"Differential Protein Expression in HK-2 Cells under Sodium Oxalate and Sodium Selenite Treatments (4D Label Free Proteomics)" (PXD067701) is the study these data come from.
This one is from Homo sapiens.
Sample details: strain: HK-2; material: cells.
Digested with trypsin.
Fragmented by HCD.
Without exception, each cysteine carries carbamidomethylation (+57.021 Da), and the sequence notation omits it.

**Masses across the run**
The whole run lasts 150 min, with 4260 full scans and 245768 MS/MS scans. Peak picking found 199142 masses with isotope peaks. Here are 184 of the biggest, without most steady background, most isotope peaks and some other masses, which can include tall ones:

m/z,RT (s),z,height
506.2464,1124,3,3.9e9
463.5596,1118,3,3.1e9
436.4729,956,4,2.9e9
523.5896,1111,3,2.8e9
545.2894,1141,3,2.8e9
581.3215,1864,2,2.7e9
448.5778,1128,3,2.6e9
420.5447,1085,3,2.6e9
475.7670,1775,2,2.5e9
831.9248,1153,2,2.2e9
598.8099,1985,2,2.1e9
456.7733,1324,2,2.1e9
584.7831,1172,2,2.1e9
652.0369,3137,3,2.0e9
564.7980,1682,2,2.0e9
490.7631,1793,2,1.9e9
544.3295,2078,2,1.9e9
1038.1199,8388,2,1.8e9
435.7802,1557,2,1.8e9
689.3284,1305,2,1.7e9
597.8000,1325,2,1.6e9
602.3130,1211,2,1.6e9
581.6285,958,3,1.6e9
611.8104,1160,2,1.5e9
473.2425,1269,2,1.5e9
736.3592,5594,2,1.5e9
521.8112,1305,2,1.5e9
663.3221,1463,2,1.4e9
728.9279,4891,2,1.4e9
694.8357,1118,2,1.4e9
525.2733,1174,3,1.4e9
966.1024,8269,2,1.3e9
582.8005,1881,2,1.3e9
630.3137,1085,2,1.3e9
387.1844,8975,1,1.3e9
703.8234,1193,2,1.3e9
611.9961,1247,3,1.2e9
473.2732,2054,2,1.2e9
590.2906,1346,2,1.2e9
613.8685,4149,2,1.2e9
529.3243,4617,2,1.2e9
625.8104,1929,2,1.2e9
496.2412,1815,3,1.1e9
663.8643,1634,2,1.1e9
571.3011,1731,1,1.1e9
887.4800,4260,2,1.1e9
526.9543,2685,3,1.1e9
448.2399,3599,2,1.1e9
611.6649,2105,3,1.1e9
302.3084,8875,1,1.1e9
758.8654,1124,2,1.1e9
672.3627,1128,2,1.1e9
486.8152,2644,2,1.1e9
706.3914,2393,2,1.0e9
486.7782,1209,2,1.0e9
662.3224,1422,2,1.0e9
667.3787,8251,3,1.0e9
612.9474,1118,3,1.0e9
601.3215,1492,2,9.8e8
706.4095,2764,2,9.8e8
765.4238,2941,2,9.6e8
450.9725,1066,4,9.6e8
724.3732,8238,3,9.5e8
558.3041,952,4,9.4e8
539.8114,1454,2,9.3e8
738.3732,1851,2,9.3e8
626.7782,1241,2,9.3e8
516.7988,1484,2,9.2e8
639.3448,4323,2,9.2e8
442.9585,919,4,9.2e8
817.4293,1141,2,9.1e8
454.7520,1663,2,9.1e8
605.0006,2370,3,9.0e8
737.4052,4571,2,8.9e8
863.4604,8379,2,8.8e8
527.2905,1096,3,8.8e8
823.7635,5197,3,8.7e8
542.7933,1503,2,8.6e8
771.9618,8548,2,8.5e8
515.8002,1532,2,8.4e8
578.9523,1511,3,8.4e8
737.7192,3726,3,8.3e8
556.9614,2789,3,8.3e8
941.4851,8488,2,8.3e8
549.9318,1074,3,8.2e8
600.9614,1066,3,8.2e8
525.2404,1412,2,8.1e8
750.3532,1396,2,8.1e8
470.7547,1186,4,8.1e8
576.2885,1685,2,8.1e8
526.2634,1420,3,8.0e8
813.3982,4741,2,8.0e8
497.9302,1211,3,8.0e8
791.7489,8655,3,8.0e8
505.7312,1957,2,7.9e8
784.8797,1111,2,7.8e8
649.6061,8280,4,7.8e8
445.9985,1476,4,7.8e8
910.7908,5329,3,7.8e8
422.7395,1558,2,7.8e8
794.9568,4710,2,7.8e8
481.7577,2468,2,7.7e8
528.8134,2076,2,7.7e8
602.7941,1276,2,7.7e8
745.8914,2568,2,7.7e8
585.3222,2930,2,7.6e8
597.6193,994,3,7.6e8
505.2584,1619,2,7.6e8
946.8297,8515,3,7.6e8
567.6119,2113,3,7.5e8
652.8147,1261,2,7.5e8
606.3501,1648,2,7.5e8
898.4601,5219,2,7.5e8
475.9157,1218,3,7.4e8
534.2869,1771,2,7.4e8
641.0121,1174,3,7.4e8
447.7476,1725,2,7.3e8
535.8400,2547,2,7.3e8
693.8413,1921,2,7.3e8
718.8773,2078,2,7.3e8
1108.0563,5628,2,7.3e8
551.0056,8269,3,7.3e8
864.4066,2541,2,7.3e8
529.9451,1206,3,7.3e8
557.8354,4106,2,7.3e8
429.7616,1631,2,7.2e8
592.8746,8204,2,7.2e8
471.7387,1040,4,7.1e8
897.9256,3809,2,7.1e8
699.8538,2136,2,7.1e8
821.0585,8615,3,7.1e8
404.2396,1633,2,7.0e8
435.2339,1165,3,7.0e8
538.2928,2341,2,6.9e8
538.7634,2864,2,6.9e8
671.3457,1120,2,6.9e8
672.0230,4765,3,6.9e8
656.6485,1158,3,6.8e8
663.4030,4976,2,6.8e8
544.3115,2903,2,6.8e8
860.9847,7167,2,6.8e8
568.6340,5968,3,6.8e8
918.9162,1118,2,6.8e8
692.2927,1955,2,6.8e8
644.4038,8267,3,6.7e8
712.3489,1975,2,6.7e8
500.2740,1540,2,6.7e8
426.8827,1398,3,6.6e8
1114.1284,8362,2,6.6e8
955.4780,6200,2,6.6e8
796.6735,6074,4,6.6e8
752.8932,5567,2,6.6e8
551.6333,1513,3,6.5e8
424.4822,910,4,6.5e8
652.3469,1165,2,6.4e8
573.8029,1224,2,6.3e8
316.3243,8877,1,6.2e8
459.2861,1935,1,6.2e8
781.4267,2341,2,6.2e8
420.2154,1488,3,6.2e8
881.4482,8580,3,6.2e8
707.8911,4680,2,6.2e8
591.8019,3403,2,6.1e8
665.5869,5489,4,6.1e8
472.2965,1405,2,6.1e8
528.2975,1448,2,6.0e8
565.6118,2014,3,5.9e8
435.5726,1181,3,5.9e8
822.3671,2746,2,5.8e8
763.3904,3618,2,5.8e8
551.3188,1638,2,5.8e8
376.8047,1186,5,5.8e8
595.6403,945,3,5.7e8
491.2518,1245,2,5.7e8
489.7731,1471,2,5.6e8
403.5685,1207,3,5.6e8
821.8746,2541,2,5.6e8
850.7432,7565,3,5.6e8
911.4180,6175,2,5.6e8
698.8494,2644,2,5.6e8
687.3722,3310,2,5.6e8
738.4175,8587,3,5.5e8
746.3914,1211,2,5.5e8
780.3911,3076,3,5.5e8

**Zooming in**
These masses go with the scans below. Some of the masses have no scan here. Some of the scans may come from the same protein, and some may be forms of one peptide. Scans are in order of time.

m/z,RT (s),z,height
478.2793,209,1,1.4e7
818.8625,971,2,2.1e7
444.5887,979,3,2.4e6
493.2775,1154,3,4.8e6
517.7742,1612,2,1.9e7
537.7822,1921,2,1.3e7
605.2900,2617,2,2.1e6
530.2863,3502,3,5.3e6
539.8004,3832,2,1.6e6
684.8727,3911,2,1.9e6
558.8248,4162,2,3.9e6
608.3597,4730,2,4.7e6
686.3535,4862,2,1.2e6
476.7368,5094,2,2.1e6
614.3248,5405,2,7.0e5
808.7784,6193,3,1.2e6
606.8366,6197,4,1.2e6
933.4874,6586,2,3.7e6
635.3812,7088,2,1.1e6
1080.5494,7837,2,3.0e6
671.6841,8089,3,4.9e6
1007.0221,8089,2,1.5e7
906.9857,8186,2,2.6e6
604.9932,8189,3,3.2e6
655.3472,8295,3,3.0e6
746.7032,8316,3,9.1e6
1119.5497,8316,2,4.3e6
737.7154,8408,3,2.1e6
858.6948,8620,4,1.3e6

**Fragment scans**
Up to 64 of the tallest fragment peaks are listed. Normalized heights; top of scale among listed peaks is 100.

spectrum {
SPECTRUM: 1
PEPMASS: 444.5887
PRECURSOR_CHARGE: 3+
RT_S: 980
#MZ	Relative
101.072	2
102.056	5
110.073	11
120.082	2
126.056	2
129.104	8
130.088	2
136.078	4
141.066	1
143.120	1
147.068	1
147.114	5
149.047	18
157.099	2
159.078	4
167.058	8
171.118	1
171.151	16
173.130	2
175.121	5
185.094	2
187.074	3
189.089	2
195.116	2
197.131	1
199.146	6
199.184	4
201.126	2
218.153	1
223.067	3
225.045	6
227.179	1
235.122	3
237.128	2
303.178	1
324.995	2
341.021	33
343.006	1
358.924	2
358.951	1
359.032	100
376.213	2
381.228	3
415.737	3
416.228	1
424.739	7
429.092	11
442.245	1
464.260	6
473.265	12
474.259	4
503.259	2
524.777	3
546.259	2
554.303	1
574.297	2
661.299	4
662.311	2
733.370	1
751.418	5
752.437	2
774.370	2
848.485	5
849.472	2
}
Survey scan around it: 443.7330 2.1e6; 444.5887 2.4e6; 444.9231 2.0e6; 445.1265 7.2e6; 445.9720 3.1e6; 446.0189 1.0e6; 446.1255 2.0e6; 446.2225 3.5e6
Possible sequences:
1. VVTSPPPTTAPHK (0.99)
From: Alpha-adducin (ADD1, P35611)
Peak identities: immonium H (110.073), y1-H2O (129.104), y1-NH3 (130.088), y1 (147.114), a2 (171.151), b2 (199.146), y7^2+ (376.213), y3 (381.228), y8-H2O^2+ (415.737), y8-NH3^2+ (416.228), y8^2+ (424.739), y9-H2O^2+ (464.260), y9^2+ (473.265), y7 (751.418)

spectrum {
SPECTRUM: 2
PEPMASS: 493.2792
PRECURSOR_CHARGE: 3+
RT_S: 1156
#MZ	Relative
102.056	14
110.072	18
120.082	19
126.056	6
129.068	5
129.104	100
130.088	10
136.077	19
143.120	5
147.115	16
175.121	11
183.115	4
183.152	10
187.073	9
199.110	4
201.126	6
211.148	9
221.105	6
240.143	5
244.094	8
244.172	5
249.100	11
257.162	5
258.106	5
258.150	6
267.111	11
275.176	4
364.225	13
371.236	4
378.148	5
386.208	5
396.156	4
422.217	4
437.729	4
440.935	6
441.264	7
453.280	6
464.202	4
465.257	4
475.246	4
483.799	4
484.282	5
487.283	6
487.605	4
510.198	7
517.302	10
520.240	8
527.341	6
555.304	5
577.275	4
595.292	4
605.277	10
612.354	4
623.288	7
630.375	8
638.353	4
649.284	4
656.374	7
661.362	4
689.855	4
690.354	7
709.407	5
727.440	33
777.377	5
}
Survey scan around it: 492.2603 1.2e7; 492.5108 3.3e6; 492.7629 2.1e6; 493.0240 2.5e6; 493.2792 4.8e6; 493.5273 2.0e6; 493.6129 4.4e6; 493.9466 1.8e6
Possible sequences:
1. EHENLKPLLEQK (0.99)
From: GRIP and coiled-coil domain-containing protein 2 (GCC2, Q8IWJ2)
Peak identities: a1 (102.056), immonium H (110.072), y1-H2O (129.104), y1-NH3 (130.088), y1 (147.115), b2-H2O (249.100), y2-H2O (257.162), y2-NH3 (258.150), b2 (267.111), y2 (275.176), y6^2+ (364.225), b3-H2O (378.148), y3-H2O (386.208), b3 (396.156), internal LLEQ (484.282), p-NH3^3+ (487.605), b4 (510.198), y4 (517.302), a5 (595.292), b5-H2O (605.277), b5 (623.288), y5 (630.375), y6 (727.440)

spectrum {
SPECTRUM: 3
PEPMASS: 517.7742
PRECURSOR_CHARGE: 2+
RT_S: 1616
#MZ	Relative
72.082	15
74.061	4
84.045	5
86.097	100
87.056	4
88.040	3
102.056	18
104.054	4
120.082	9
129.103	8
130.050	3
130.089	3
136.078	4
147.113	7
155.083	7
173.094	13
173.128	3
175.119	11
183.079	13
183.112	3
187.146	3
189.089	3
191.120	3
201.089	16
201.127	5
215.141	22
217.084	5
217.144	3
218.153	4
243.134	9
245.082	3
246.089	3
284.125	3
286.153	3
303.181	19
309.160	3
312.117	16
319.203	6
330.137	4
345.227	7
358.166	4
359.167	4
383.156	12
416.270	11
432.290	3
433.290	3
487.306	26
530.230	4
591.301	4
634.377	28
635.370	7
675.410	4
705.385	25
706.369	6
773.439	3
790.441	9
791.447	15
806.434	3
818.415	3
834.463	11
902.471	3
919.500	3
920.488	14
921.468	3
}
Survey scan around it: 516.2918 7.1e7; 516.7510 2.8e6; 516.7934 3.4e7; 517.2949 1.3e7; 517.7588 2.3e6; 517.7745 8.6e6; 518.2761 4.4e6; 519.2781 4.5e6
Possible sequences:
1. EAEAFAIGAR (0.99)
From: Flotillin-1 (FLOT1, O75955)
Peak identities: immonium E-H2O (84.045), immonium L/I (86.097), a1 (102.056), immonium F (120.082), a2 (173.094), y1 (175.119), b2-H2O (183.079), b2 (201.089), y3-NH3 (286.153), y3 (303.181), b3-H2O (312.117), b3 (330.137), b4-H2O (383.156), y4 (416.270), y5 (487.306), b5-H2O (530.230), y6 (634.377), y8 (834.463)

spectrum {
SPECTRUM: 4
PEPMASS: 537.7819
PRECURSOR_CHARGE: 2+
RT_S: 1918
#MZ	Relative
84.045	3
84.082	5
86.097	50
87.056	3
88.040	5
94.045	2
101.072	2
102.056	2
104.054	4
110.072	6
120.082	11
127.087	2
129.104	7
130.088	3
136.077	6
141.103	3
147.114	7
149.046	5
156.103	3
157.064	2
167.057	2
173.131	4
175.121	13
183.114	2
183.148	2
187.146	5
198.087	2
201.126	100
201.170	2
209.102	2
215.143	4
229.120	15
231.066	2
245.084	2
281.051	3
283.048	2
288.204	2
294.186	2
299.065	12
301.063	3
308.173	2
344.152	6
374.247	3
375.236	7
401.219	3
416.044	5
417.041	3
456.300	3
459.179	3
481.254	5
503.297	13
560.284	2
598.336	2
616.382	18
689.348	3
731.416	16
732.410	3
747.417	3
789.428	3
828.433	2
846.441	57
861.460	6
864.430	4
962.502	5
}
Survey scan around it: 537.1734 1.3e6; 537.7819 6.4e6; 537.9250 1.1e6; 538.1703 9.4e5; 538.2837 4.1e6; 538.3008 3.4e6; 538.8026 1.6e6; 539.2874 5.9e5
Possible sequences:
1. DIDDLQSIR (0.99)
From: Carbonyl reductase [NADPH] 1 (CBR1, P16152) (or a close relative)
Peak identities: immonium Q-NH3 (84.045), immonium L/I (86.097), a1 (88.040), immonium Q (101.072), y1 (175.121), a2 (201.126), b2 (229.120), internal DD (231.066), y2 (288.204), b3 (344.152), y3 (375.236), b4 (459.179), y4 (503.297), y5 (616.382), y6 (731.416), y7-H2O (828.433), y7 (846.441)

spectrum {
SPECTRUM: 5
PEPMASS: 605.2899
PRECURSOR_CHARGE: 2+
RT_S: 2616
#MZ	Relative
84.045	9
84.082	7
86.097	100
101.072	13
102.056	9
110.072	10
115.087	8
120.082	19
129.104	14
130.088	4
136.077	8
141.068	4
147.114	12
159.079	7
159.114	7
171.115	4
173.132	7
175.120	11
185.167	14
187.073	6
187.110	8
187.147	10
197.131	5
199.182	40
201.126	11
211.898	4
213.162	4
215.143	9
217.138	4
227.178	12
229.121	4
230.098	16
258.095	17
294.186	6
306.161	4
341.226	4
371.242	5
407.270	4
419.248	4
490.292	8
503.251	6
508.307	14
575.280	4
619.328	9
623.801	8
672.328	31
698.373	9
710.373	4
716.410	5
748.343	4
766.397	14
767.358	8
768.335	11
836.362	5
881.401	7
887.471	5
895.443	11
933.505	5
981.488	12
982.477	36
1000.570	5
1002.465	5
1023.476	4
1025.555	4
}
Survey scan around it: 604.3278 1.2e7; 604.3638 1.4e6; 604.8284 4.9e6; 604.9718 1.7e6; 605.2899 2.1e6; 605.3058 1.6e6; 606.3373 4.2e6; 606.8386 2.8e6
Possible sequences:
1. GEQEFEALMR (0.90)
From: Alpha-adducin (ADD1, P35611)
Peak identities: immonium E-H2O (84.045), immonium L/I (86.097), immonium Q (101.072), immonium E (102.056), immonium F (120.082), a2 (159.079), y1 (175.120), b2 (187.073), y2 (306.161), y3 (419.248), y4 (490.292), y8-H2O^2+ (503.251), y5 (619.328), y6 (766.397), y7 (895.443)

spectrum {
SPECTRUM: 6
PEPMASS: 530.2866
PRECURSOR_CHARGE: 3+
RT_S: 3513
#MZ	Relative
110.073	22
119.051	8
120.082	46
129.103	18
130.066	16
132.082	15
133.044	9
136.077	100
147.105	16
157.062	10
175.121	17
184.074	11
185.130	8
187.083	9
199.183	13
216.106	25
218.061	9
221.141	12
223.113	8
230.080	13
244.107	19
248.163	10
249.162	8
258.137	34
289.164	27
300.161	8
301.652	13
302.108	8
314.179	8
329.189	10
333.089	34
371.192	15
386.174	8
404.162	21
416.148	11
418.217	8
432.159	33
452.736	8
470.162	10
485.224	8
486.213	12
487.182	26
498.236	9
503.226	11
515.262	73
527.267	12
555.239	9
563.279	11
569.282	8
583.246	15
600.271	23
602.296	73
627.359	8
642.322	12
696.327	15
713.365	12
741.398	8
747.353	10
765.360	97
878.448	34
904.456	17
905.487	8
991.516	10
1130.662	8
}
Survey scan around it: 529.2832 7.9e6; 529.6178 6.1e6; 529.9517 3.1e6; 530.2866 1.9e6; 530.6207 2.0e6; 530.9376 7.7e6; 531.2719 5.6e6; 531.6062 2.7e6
Possible sequences:
1. GWSQLIYNHITTR (0.70)
2. something else (0.30)
From: Alpha-adducin (ADD1, P35611), if the peptide is right
Peak identities: immonium H (110.073), immonium Y (136.077), y1 (175.121), b2 (244.107), y5^2+ (314.179), y7^2+ (452.736), y5 (627.359), y6 (741.398), y7 (904.456)

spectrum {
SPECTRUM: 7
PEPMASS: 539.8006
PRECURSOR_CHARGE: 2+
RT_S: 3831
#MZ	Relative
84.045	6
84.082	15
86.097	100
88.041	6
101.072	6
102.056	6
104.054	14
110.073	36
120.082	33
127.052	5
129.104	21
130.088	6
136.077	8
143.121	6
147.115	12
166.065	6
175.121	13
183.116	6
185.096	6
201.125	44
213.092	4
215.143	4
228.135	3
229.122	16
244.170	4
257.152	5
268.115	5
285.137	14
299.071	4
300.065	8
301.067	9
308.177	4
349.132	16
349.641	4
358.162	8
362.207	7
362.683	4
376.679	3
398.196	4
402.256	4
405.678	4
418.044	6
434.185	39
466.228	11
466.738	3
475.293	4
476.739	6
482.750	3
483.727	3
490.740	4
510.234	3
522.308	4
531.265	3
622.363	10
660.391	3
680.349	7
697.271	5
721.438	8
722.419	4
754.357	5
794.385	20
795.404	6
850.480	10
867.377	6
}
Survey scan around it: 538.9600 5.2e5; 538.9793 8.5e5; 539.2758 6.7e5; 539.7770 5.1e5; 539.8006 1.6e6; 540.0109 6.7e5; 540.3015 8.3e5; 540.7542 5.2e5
Possible sequences:
1. DLEVFLSQK (0.99)
From: GRIP and coiled-coil domain-containing protein 2 (GCC2, Q8IWJ2)
Peak identities: immonium E-H2O (84.045), immonium K-NH3 (84.082), immonium L/I (86.097), a1 (88.041), immonium Q (101.072), immonium E (102.056), immonium F (120.082), y1-H2O (129.104), y1-NH3 (130.088), y1 (147.115), a2 (201.125), b2 (229.122), b3 (358.162), y3 (362.207), y4 (475.293), y5 (622.363), y6 (721.438), y7 (850.480)

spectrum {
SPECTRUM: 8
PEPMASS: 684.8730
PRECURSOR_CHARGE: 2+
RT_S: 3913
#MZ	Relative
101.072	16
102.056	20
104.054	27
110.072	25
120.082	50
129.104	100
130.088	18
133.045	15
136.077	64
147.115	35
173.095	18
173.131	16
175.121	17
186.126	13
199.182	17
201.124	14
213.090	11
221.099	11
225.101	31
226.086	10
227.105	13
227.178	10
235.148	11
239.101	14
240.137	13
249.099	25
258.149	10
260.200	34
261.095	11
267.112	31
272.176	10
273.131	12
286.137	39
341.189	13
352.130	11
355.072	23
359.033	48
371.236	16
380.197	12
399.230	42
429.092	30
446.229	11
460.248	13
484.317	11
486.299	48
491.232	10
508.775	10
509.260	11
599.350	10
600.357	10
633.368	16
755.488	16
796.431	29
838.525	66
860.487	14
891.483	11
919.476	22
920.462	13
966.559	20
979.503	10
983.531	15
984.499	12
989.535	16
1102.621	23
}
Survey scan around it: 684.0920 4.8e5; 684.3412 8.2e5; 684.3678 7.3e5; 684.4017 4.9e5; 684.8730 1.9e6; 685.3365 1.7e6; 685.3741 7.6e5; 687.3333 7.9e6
Possible sequences:
1. EHLEMLIDQLK (0.99)
From: GRIP and coiled-coil domain-containing protein 2 (GCC2, Q8IWJ2)
Peak identities: immonium Q (101.072), a1 (102.056), immonium M (104.054), immonium H (110.072), y1-H2O (129.104), y1-NH3 (130.088), y1 (147.115), b2-H2O (249.099), y2 (260.200), b2 (267.112), y3-NH3 (371.236), b3 (380.197), b8^2+ (491.232), y5-NH3 (599.350), y7 (860.487), y8 (989.535), y9 (1102.621)

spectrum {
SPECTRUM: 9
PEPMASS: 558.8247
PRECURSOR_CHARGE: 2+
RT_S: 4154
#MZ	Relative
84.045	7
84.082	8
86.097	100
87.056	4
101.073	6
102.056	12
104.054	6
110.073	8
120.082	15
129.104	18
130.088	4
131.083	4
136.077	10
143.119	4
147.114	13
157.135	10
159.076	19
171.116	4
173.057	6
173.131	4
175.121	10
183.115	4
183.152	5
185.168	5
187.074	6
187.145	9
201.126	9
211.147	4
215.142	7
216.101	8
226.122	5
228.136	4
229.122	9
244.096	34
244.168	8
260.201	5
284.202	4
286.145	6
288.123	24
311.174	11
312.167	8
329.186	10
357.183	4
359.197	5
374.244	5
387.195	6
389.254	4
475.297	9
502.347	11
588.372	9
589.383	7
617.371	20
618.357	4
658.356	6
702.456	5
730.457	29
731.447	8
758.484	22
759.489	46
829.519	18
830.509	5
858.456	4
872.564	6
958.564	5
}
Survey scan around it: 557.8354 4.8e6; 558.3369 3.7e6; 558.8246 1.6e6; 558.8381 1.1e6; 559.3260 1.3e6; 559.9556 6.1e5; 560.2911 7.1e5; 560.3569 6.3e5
Possible sequences:
1. TGEVLDILTR (0.99)
From: Flotillin-1 (FLOT1, O75955)
Peak identities: immonium E-H2O (84.045), immonium L/I (86.097), immonium E (102.056), a2 (131.083), b2 (159.076), y1 (175.121), internal GEV (286.145), b3 (288.123), a4 (359.197), b4 (387.195), y3 (389.254), y4 (502.347), y5 (617.371), y6 (730.457), y7 (829.519), y8 (958.564)

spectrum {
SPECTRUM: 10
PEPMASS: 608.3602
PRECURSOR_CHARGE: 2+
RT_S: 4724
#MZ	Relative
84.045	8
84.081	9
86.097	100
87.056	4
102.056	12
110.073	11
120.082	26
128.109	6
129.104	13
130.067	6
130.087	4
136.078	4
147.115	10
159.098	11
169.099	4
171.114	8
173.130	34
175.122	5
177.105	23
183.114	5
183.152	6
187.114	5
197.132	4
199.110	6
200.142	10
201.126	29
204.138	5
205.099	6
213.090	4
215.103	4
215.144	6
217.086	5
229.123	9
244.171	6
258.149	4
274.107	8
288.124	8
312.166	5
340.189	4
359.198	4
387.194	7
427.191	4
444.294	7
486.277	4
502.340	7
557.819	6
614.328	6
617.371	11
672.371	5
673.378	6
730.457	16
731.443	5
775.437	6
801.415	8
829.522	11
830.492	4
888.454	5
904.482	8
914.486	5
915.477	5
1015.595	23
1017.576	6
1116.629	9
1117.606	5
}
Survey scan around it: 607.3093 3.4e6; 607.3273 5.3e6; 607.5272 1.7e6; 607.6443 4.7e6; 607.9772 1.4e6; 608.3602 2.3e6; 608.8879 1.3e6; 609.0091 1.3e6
Against scan 9, the neutral mass is about 99.07 Da heavier. The peaks in common include scan 9's y1, y4, y5, y6 and y7. Shifted by that mass: that scan's b2 to 258.149 (b3 here), b3 to 387.194 (b4 here).
Possible sequences:
1. VTGEVLDILTR (0.99)
From: Flotillin-1 (FLOT1, O75955)
Peak identities: immonium E-H2O (84.045), immonium L/I (86.097), immonium E (102.056), a2 (173.130), y1 (175.122), b2-H2O (183.114), internal LT-H2O (197.132), b2 (201.126), internal LT (215.144), internal EV (229.123), b3 (258.149), internal TGE (288.124), a4 (359.198), b4 (387.194), y4 (502.340), y5 (617.371), y6 (730.457), y7 (829.522), y9 (1015.595)

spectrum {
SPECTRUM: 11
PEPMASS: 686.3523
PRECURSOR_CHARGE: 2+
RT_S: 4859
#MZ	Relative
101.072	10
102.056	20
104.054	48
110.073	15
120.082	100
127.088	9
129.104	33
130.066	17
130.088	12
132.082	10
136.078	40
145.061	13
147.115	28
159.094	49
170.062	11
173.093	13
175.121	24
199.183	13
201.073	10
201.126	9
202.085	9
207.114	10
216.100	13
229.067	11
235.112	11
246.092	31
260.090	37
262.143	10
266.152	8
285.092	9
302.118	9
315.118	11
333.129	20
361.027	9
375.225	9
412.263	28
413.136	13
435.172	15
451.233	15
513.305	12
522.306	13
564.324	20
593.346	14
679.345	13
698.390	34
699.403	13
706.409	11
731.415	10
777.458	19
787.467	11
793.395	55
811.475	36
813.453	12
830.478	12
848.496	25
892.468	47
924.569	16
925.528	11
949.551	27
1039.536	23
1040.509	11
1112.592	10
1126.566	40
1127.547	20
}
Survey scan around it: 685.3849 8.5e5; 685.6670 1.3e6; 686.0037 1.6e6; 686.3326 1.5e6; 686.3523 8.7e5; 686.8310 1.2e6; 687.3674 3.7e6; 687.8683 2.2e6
Possible sequences:
1. SGDYTAAIAFLDK (0.99)
From: DnaJ homolog subfamily C member 3 (DNAJC3, Q13217)
Peak identities: immonium F (120.082), y1-H2O (129.104), y1-NH3 (130.088), immonium Y (136.078), b2 (145.061), y1 (147.115), b3 (260.090), y2 (262.143), y3 (375.225), y4 (522.306), y5 (593.346), y6 (706.409), y7 (777.458), y8-H2O (830.478), y8 (848.496), y9 (949.551), y10 (1112.592)

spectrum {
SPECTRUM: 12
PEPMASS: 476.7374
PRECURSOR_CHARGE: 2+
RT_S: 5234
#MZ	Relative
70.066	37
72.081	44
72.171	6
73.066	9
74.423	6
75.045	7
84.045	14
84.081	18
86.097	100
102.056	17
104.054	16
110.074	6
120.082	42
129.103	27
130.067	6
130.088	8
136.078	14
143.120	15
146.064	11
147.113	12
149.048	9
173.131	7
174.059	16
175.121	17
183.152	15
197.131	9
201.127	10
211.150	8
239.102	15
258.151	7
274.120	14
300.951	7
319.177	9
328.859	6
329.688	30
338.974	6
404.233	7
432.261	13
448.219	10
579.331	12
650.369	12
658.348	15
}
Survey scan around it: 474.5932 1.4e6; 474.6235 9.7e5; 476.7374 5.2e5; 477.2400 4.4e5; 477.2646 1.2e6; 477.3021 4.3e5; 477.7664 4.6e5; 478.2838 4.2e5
Possible sequences:
1. [Acetyl]-MEAFLGSR (0.90)
From: Proteasome subunit beta type-4 (PSMB4, P28070)
Peak identities: immonium E-H2O (84.045), immonium L/I (86.097), immonium E (102.056), immonium M (104.054), immonium F (120.082), a1 (146.064), b1 (174.059), y1 (175.121), y3 (319.177), y4 (432.261), y5 (579.331), y6 (650.369)

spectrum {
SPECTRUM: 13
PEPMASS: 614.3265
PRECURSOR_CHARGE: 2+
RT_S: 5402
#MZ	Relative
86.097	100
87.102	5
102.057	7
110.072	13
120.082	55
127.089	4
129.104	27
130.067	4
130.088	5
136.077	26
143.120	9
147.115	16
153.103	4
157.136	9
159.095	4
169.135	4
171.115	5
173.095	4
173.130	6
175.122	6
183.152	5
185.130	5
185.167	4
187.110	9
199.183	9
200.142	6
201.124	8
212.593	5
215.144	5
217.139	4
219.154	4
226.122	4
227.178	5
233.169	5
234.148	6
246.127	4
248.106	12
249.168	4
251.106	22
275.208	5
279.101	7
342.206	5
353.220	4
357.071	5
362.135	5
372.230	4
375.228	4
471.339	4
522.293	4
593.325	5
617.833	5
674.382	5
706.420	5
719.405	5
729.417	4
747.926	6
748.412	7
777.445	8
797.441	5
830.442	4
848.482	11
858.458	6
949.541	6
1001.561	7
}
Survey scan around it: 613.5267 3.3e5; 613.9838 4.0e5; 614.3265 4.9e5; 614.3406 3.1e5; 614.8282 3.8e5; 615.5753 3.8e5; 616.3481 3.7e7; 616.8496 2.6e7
Relative to scan 11, this peptide measures about 144.05 Da lighter. Recurring here: that scan's y1, y3, y4, y6, y7, y8 and y9.
Possible sequences:
1. DYTAAIAFLDK (0.99)
From: DnaJ homolog subfamily C member 3 (DNAJC3, Q13217)
Peak identities: immonium L/I (86.097), immonium L/I isotope (87.102), immonium F (120.082), y1-H2O (129.104), y1-NH3 (130.088), immonium Y (136.077), y1 (147.115), internal AI-CO (157.136), internal TA (173.095), internal AI (185.130), a2 (251.106), b2 (279.101), b3-H2O (362.135), y3 (375.228), y4 (522.293), y5 (593.325), y6 (706.420), y7 (777.445), y8 (848.482), y9 (949.541)

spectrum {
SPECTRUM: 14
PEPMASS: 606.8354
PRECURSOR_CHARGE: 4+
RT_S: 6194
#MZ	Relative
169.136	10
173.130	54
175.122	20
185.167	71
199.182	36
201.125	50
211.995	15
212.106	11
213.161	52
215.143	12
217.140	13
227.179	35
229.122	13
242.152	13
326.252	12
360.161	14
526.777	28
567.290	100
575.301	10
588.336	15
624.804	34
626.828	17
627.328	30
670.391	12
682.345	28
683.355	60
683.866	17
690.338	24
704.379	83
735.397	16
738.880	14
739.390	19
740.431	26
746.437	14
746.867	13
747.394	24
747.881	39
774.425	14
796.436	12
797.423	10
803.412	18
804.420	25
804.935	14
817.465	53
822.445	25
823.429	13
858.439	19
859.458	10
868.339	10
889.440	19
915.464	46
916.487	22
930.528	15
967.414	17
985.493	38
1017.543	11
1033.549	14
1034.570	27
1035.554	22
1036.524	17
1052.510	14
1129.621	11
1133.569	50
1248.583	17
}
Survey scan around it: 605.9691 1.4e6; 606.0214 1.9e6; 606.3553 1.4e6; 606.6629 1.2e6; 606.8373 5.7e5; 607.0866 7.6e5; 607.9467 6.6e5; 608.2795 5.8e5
Possible sequences:
1. RVLGYDLLELSLHGPQETLDR (0.90)
From: Malonyl-CoA-acyl carrier protein transacylase, mitochondrial (MCAT, Q8IVS2)
Peak identities: y1 (175.122), y11^2+ (626.828), y12^2+ (683.355), b6 (704.379), y13-H2O^2+ (738.880), b13-H2O^2+ (746.437), y13^2+ (747.881), y14^2+ (804.420), b7 (817.465), y7 (858.439), y8 (915.464), b8 (930.528), y9 (1052.510)

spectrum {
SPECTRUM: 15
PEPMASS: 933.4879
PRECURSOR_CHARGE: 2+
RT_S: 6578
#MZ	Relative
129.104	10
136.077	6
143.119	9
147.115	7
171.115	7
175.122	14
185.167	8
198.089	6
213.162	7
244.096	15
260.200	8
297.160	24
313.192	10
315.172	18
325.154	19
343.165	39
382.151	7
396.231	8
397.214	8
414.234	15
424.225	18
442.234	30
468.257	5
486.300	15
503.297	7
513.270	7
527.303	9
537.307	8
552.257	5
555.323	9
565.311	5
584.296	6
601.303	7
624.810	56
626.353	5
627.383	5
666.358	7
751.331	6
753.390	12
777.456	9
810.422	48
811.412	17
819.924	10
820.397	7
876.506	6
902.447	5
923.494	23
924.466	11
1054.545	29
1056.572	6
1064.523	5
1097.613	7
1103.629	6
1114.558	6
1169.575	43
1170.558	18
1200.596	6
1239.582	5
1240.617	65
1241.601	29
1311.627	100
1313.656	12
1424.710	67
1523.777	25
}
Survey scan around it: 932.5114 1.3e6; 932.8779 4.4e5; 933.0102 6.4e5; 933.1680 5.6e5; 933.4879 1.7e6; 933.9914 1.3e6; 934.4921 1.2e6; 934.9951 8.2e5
Possible sequences:
1. EGGVVIAADMLGSYGSLAR (0.99)
From: Proteasome subunit beta type-4 (PSMB4, P28070)
Peak identities: immonium Y (136.077), internal LG-CO (143.119), internal LG (171.115), y1 (175.122), internal VI-CO (185.167), internal VI (213.162), b3 (244.096), internal GGVV (313.192), a4 (315.172), b4-H2O (325.154), b4 (343.165), b5-H2O (424.225), b5 (442.234), y5 (503.297), b6-H2O (537.307), b6 (555.323), b7 (626.353), y6 (666.358), y7 (753.390), y8 (810.422), y9 (923.494), p-H2O^2+ (924.466), y10 (1054.545), y11 (1169.575), b13 (1200.596), y12 (1240.617), y13 (1311.627), y14 (1424.710), y15 (1523.777)

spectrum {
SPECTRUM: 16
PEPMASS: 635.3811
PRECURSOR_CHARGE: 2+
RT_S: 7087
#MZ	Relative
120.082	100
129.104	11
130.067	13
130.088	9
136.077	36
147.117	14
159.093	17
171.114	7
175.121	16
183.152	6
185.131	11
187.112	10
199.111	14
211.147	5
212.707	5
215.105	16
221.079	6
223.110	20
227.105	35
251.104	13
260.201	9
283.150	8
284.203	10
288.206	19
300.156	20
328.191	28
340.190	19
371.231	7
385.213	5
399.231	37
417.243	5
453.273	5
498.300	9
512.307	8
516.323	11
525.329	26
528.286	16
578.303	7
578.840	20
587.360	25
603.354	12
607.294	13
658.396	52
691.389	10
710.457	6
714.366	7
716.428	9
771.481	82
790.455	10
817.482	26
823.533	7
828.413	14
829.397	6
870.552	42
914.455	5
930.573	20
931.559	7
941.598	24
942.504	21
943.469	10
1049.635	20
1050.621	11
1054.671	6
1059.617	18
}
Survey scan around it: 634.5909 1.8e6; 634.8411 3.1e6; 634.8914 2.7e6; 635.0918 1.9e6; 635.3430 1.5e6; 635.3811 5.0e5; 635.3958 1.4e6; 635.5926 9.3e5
Possible sequences:
1. IPEITISDILR (0.99)
From: L-2-hydroxyglutarate dehydrogenase, mitochondrial (L2HGDH, Q9H9P8)
Peak identities: y1 (175.121), a2 (183.152), b2 (211.147), y2 (288.206), b3 (340.190), b4 (453.273), y4 (516.323), y10^2+ (578.840), y5 (603.354), y7 (817.482), y8 (930.573), y9 (1059.617)

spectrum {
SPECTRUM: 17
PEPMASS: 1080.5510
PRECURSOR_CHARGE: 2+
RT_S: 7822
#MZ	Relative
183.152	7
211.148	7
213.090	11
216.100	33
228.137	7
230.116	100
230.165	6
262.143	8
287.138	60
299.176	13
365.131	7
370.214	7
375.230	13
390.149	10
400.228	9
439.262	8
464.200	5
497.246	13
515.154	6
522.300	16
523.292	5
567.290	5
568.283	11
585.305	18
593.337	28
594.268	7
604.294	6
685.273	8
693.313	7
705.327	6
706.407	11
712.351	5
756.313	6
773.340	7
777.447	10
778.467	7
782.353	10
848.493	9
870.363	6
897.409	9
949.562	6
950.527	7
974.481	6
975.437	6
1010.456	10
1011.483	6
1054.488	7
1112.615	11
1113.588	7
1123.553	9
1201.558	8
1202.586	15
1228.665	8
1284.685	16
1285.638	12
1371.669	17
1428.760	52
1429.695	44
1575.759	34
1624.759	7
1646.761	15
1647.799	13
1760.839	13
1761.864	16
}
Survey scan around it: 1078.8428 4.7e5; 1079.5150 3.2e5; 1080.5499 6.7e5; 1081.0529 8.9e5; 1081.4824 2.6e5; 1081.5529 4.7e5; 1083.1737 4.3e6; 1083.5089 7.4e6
Compared with scan 11, this peptide measures about 788.40 Da heavier. Shared peaks include that scan's y3, y4, y5, y6, y7, y8, y9 and y10.
Possible sequences:
1. SQALNAFGSGDYTAAIAFLDK (0.99)
From: DnaJ homolog subfamily C member 3 (DNAJC3, Q13217)
Peak identities: b2 (216.100), y2 (262.143), b3 (287.138), internal ALN (299.176), internal ALNA (370.214), y3 (375.230), b4 (400.228), b5-NH3 (497.246), y4 (522.300), b6-H2O (567.290), b6-NH3 (568.283), b6 (585.305), y5 (593.337), y6 (706.407), y7 (777.447), y8 (848.493), y9 (949.562), y10 (1112.615), y12 (1284.685), y13 (1371.669), y15 (1575.759), y17 (1760.839)

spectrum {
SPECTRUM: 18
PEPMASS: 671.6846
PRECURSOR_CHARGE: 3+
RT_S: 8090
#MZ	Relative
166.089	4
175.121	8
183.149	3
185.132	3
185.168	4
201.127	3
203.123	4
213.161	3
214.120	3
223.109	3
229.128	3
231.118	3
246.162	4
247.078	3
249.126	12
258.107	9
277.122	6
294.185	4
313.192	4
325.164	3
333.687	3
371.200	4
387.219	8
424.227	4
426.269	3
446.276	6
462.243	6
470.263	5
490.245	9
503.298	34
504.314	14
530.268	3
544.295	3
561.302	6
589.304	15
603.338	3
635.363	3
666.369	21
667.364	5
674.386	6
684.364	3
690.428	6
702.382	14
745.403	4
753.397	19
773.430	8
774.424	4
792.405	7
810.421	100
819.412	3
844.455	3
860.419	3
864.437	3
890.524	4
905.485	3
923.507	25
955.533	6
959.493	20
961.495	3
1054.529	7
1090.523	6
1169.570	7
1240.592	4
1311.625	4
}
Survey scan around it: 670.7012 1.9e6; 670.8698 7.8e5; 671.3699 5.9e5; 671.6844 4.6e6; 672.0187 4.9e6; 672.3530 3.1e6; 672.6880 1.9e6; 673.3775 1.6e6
Relative to scan 15, this peptide measures about 147.07 Da heavier. The peaks in common include that scan's y6, y7, y8, y9, y10, y11, y12 and y13. Moved by the same mass: scan 15's b5 to 589.304 (b6 here), b6 to 702.382 (b7 here), b7 to 773.430 (b8 here).
Possible sequences:
1. FEGGVVIAADMLGSYGSLAR (0.99)
From: Proteasome subunit beta type-4 (PSMB4, P28070)
Peak identities: y1 (175.121), internal IA (185.132), internal VI-CO (185.168), internal SL (201.127), internal VI (213.161), internal GGV (214.120), y2-NH3 (229.128), y2 (246.162), internal DM (247.078), a2 (249.126), b2 (277.122), internal GGVV (313.192), y6-NH3^2+ (325.164), y6^2+ (333.687), y4 (446.276), y9^2+ (462.243), y5 (503.298), b6 (589.304), y6 (666.369), b7-H2O (684.364), b7 (702.382), y7 (753.397), b8 (773.430), y8-H2O (792.405), y8 (810.421), b9 (844.455), y9-H2O (905.485), y9 (923.507), b10 (959.493), y10 (1054.529), b11 (1090.523), y11 (1169.570), y12 (1240.592), y13 (1311.625)

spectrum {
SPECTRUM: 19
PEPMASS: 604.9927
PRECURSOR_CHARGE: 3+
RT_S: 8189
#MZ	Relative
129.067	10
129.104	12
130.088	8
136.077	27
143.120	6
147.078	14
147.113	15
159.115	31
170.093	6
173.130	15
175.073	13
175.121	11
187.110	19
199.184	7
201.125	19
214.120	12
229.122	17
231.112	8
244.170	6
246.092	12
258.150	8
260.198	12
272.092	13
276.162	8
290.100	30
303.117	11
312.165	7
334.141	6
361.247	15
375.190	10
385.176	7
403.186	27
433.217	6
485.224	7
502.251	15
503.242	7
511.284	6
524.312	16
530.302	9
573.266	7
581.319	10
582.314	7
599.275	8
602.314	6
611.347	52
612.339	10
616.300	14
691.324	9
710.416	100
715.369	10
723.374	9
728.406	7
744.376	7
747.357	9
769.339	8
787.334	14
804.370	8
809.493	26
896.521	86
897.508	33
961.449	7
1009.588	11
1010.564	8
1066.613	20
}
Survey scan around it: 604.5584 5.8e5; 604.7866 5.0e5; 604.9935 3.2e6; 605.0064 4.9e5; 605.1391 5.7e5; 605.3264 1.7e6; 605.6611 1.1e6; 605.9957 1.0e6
Possible sequences:
1. SSDLVNMGISVVSYTLK (0.99)
From: Flotillin-1 (FLOT1, O75955)
Peak identities: y1-H2O (129.104), y1-NH3 (130.088), immonium Y (136.077), a2 (147.078), y1 (147.113), internal SV-CO (159.115), internal IS-CO (173.130), b2 (175.073), internal SV (187.110), internal IS (201.125), internal VN (214.120), internal DL (229.122), internal NM (246.092), y2 (260.198), b3-H2O (272.092), b3 (290.100), internal NMG (303.117), y3 (361.247), a4 (375.190), b4-H2O (385.176), b4 (403.186), b5 (502.251), y4 (524.312), b6-NH3 (599.275), y5 (611.347), b6 (616.300), y6 (710.416), b8-NH3 (787.334), b8 (804.370), y7 (809.493), y8 (896.521), y9 (1009.588), y10 (1066.613)

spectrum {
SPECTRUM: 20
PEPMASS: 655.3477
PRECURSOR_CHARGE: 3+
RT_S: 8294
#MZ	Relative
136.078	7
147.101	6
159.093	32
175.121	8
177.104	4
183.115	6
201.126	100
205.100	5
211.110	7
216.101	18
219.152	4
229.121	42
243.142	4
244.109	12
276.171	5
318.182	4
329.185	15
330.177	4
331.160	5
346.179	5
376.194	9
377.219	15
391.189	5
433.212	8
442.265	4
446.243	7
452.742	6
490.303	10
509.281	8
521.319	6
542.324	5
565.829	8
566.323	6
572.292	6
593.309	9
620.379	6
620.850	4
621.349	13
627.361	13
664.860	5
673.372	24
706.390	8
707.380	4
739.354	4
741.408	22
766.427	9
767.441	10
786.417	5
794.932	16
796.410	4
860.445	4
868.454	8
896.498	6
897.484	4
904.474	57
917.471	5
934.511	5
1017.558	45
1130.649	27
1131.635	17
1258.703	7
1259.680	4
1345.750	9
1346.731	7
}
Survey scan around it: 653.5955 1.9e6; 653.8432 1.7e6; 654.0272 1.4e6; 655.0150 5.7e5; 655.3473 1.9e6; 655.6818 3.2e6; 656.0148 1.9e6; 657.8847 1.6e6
Possible sequences:
1. DLFGWSQLIYNHITTR (0.99)
From: Alpha-adducin (ADD1, P35611)
Peak identities: immonium Y (136.078), immonium W (159.093), y1 (175.121), internal FG-CO (177.104), a2 (201.126), internal FG (205.100), b2-H2O (211.110), internal SQ (216.101), b2 (229.121), internal GW (244.109), y2 (276.171), internal LFG (318.182), internal SQL (329.185), b3 (376.194), y3 (377.219), b4 (433.212), y7^2+ (452.742), y4 (490.303), y8^2+ (509.281), y9^2+ (565.829), y10-H2O^2+ (620.850), y10-NH3^2+ (621.349), y5 (627.361), y11-NH3^2+ (664.860), y11^2+ (673.372), y6 (741.408), y13-NH3^2+ (786.417), y13^2+ (794.932), y14^2+ (868.454), y7 (904.474), y8 (1017.558), y9 (1130.649), y10 (1258.703), y11 (1345.750)

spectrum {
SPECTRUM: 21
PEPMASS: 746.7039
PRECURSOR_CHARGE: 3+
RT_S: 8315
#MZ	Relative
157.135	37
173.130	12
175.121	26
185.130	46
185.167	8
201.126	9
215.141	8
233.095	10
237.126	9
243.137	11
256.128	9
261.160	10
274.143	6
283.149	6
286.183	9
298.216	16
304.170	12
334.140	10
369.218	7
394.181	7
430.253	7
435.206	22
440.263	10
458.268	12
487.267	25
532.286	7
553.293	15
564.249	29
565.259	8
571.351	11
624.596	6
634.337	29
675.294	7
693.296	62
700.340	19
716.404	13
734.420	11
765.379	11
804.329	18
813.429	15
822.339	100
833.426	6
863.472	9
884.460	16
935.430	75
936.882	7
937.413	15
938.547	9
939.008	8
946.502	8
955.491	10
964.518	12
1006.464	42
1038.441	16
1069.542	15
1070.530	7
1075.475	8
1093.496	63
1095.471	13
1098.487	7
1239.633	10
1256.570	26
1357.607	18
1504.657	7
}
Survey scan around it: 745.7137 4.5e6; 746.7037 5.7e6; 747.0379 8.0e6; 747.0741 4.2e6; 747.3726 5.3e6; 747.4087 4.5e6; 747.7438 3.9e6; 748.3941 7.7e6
Possible sequences:
1. LATTALYFTYSALEEEMER (0.99)
From: Heme oxygenase 2 (HMOX2, P30519)
Peak identities: a2 (157.135), y1 (175.121), b2 (185.130), internal LE-CO (215.141), internal LE (243.137), internal ATT (274.143), b3 (286.183), y2 (304.170), b4-H2O (369.218), y3 (435.206), b5 (458.268), y4 (564.249), b6 (571.351), y5-H2O (675.294), y5 (693.296), b7-H2O (716.404), b7 (734.420), y6-H2O (804.329), y6 (822.339), b8-H2O (863.472), y7 (935.430), b9-H2O (964.518), y8 (1006.464), y9-H2O (1075.475), y9 (1093.496), y10 (1256.570), y11 (1357.607)

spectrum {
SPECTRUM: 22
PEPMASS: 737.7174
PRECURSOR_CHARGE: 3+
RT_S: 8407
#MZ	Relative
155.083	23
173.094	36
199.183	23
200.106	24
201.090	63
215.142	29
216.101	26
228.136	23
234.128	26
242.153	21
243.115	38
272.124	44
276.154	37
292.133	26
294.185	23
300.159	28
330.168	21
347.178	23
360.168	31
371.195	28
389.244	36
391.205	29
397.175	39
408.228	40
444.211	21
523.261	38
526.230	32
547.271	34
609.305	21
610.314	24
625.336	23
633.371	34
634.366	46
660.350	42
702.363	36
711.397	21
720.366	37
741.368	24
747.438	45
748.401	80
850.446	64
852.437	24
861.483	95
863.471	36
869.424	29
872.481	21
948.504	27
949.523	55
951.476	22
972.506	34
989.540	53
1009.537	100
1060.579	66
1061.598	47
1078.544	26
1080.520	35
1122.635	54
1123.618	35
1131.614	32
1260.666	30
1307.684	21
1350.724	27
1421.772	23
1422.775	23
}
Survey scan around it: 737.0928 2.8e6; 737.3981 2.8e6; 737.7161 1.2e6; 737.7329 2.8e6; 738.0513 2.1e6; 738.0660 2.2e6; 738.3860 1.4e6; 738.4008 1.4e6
Possible sequences:
1. AEAFQLYQEAAQLDMLLEK (0.99)
From: Flotillin-1 (FLOT1, O75955)
Peak identities: a2 (173.094), b2 (201.090), b3 (272.124), y2 (276.154), y3 (389.244), y5 (633.371), b6 (660.350), y6 (748.401), y7 (861.483), b8 (951.476), y8-NH3 (972.506), y8 (989.540), y9 (1060.579), b9 (1080.520), y10 (1131.614), y11 (1260.666)

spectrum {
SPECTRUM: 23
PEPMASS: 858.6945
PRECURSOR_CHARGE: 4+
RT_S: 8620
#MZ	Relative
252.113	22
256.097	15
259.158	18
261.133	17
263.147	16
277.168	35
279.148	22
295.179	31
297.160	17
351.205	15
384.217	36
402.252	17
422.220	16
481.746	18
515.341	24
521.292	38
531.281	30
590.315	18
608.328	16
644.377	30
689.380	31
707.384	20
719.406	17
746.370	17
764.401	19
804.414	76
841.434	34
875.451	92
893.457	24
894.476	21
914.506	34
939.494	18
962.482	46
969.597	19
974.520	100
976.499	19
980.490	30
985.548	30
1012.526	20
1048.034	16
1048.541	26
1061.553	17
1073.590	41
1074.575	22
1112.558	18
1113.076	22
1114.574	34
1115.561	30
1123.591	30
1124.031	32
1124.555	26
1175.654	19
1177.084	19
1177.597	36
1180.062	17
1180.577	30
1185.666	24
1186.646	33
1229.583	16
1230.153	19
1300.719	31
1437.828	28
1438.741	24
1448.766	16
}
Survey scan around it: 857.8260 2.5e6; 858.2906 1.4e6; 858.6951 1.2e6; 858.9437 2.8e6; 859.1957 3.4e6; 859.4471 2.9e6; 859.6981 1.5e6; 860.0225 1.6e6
Possible sequences:
1. NHGLVSVGESVEEAFYYIHNLVVACEIQVR (0.99)
From: Alpha-adducin (ADD1, P35611)
Peak identities: b2 (252.113), y3 (402.252), b4 (422.220), b10-H2O^2+ (481.746), y4 (515.341), b5 (521.292), b11-H2O^2+ (531.281), b6-H2O (590.315), b6 (608.328), y5 (644.377), b7-H2O (689.380), b7 (707.384), y12^2+ (719.406), b8 (764.401), y6 (804.414), y7 (875.451), b9 (893.457), b10-H2O (962.482), y8 (974.520), b10 (980.490), y16^2+ (1012.526), y17^2+ (1048.034), y17^2+ isotope (1048.541), b11-H2O (1061.553), y9 (1073.590), y18^2+ (1112.558), y19^2+ (1177.084), b21^2+ (1180.062), y10 (1186.646), b22^2+ (1229.583), y11 (1300.719)

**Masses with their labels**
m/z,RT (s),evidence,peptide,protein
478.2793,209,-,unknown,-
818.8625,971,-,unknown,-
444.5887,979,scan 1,VVTSPPPTTAPHK,ADD1
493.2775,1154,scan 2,EHENLKPLLEQK,GCC2
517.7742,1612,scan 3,EAEAFAIGAR,FLOT1
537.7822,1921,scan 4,DIDDLQSIR,CBR1 (or a close relative)
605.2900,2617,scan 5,GEQEFEALMR,ADD1
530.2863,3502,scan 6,GWSQLIYNHITTR (uncertain),"ADD1, if the peptide is right"
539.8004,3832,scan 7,DLEVFLSQK,GCC2
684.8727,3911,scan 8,EHLEMLIDQLK,GCC2
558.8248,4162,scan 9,TGEVLDILTR,FLOT1
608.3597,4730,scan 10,VTGEVLDILTR,FLOT1
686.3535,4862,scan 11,SGDYTAAIAFLDK,DNAJC3
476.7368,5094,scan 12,[Acetyl]-MEAFLGSR,PSMB4
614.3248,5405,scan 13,DYTAAIAFLDK,DNAJC3
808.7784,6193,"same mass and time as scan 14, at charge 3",RVLGYDLLELSLHGPQETLDR,MCAT
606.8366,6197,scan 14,RVLGYDLLELSLHGPQETLDR,MCAT
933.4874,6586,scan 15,EGGVVIAADMLGSYGSLAR,PSMB4
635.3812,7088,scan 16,IPEITISDILR,L2HGDH
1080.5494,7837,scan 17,SQALNAFGSGDYTAAIAFLDK,DNAJC3
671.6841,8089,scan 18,FEGGVVIAADMLGSYGSLAR,PSMB4
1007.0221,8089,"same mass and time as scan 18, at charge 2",FEGGVVIAADMLGSYGSLAR,PSMB4
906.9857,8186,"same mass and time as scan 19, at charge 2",SSDLVNMGISVVSYTLK,FLOT1
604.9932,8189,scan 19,SSDLVNMGISVVSYTLK,FLOT1
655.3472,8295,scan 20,DLFGWSQLIYNHITTR,ADD1
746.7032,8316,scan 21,LATTALYFTYSALEEEMER,HMOX2
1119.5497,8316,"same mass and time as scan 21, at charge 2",LATTALYFTYSALEEEMER,HMOX2
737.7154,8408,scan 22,AEAFQLYQEAAQLDMLLEK,FLOT1
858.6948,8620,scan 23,NHGLVSVGESVEEAFYYIHNLVVACEIQVR,ADD1

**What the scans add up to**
- Scans 1, 5, 20 and 23: 4 peptides of Alpha-adducin (ADD1, P35611). These scans cover residues 9-21, 157-172, 301-330 and 373-382 of its 737 residues. Scan 6 may belong here too.
- Scans 2, 7 and 8: 3 peptides of GRIP and coiled-coil domain-containing protein 2 (GCC2, Q8IWJ2). These scans cover residues 707-715, 905-916 and 1352-1362 of its 1684 residues.
- Scans 3, 9, 10, 19 and 22: 5 peptides of Flotillin-1 (FLOT1, O75955). These scans cover residues 136-152, 321-330, 342-360 and 393-403 of its 427 residues.
- Scans 11, 13 and 17: 3 peptides of DnaJ homolog subfamily C member 3 (DNAJC3, Q13217). These scans cover residues 159-179 of its 504 residues.
- Scans 12, 15 and 18: 3 peptides of Proteasome subunit beta type-4 (PSMB4, P28070). These scans cover residues 1-8 and 61-80 of its 264 residues.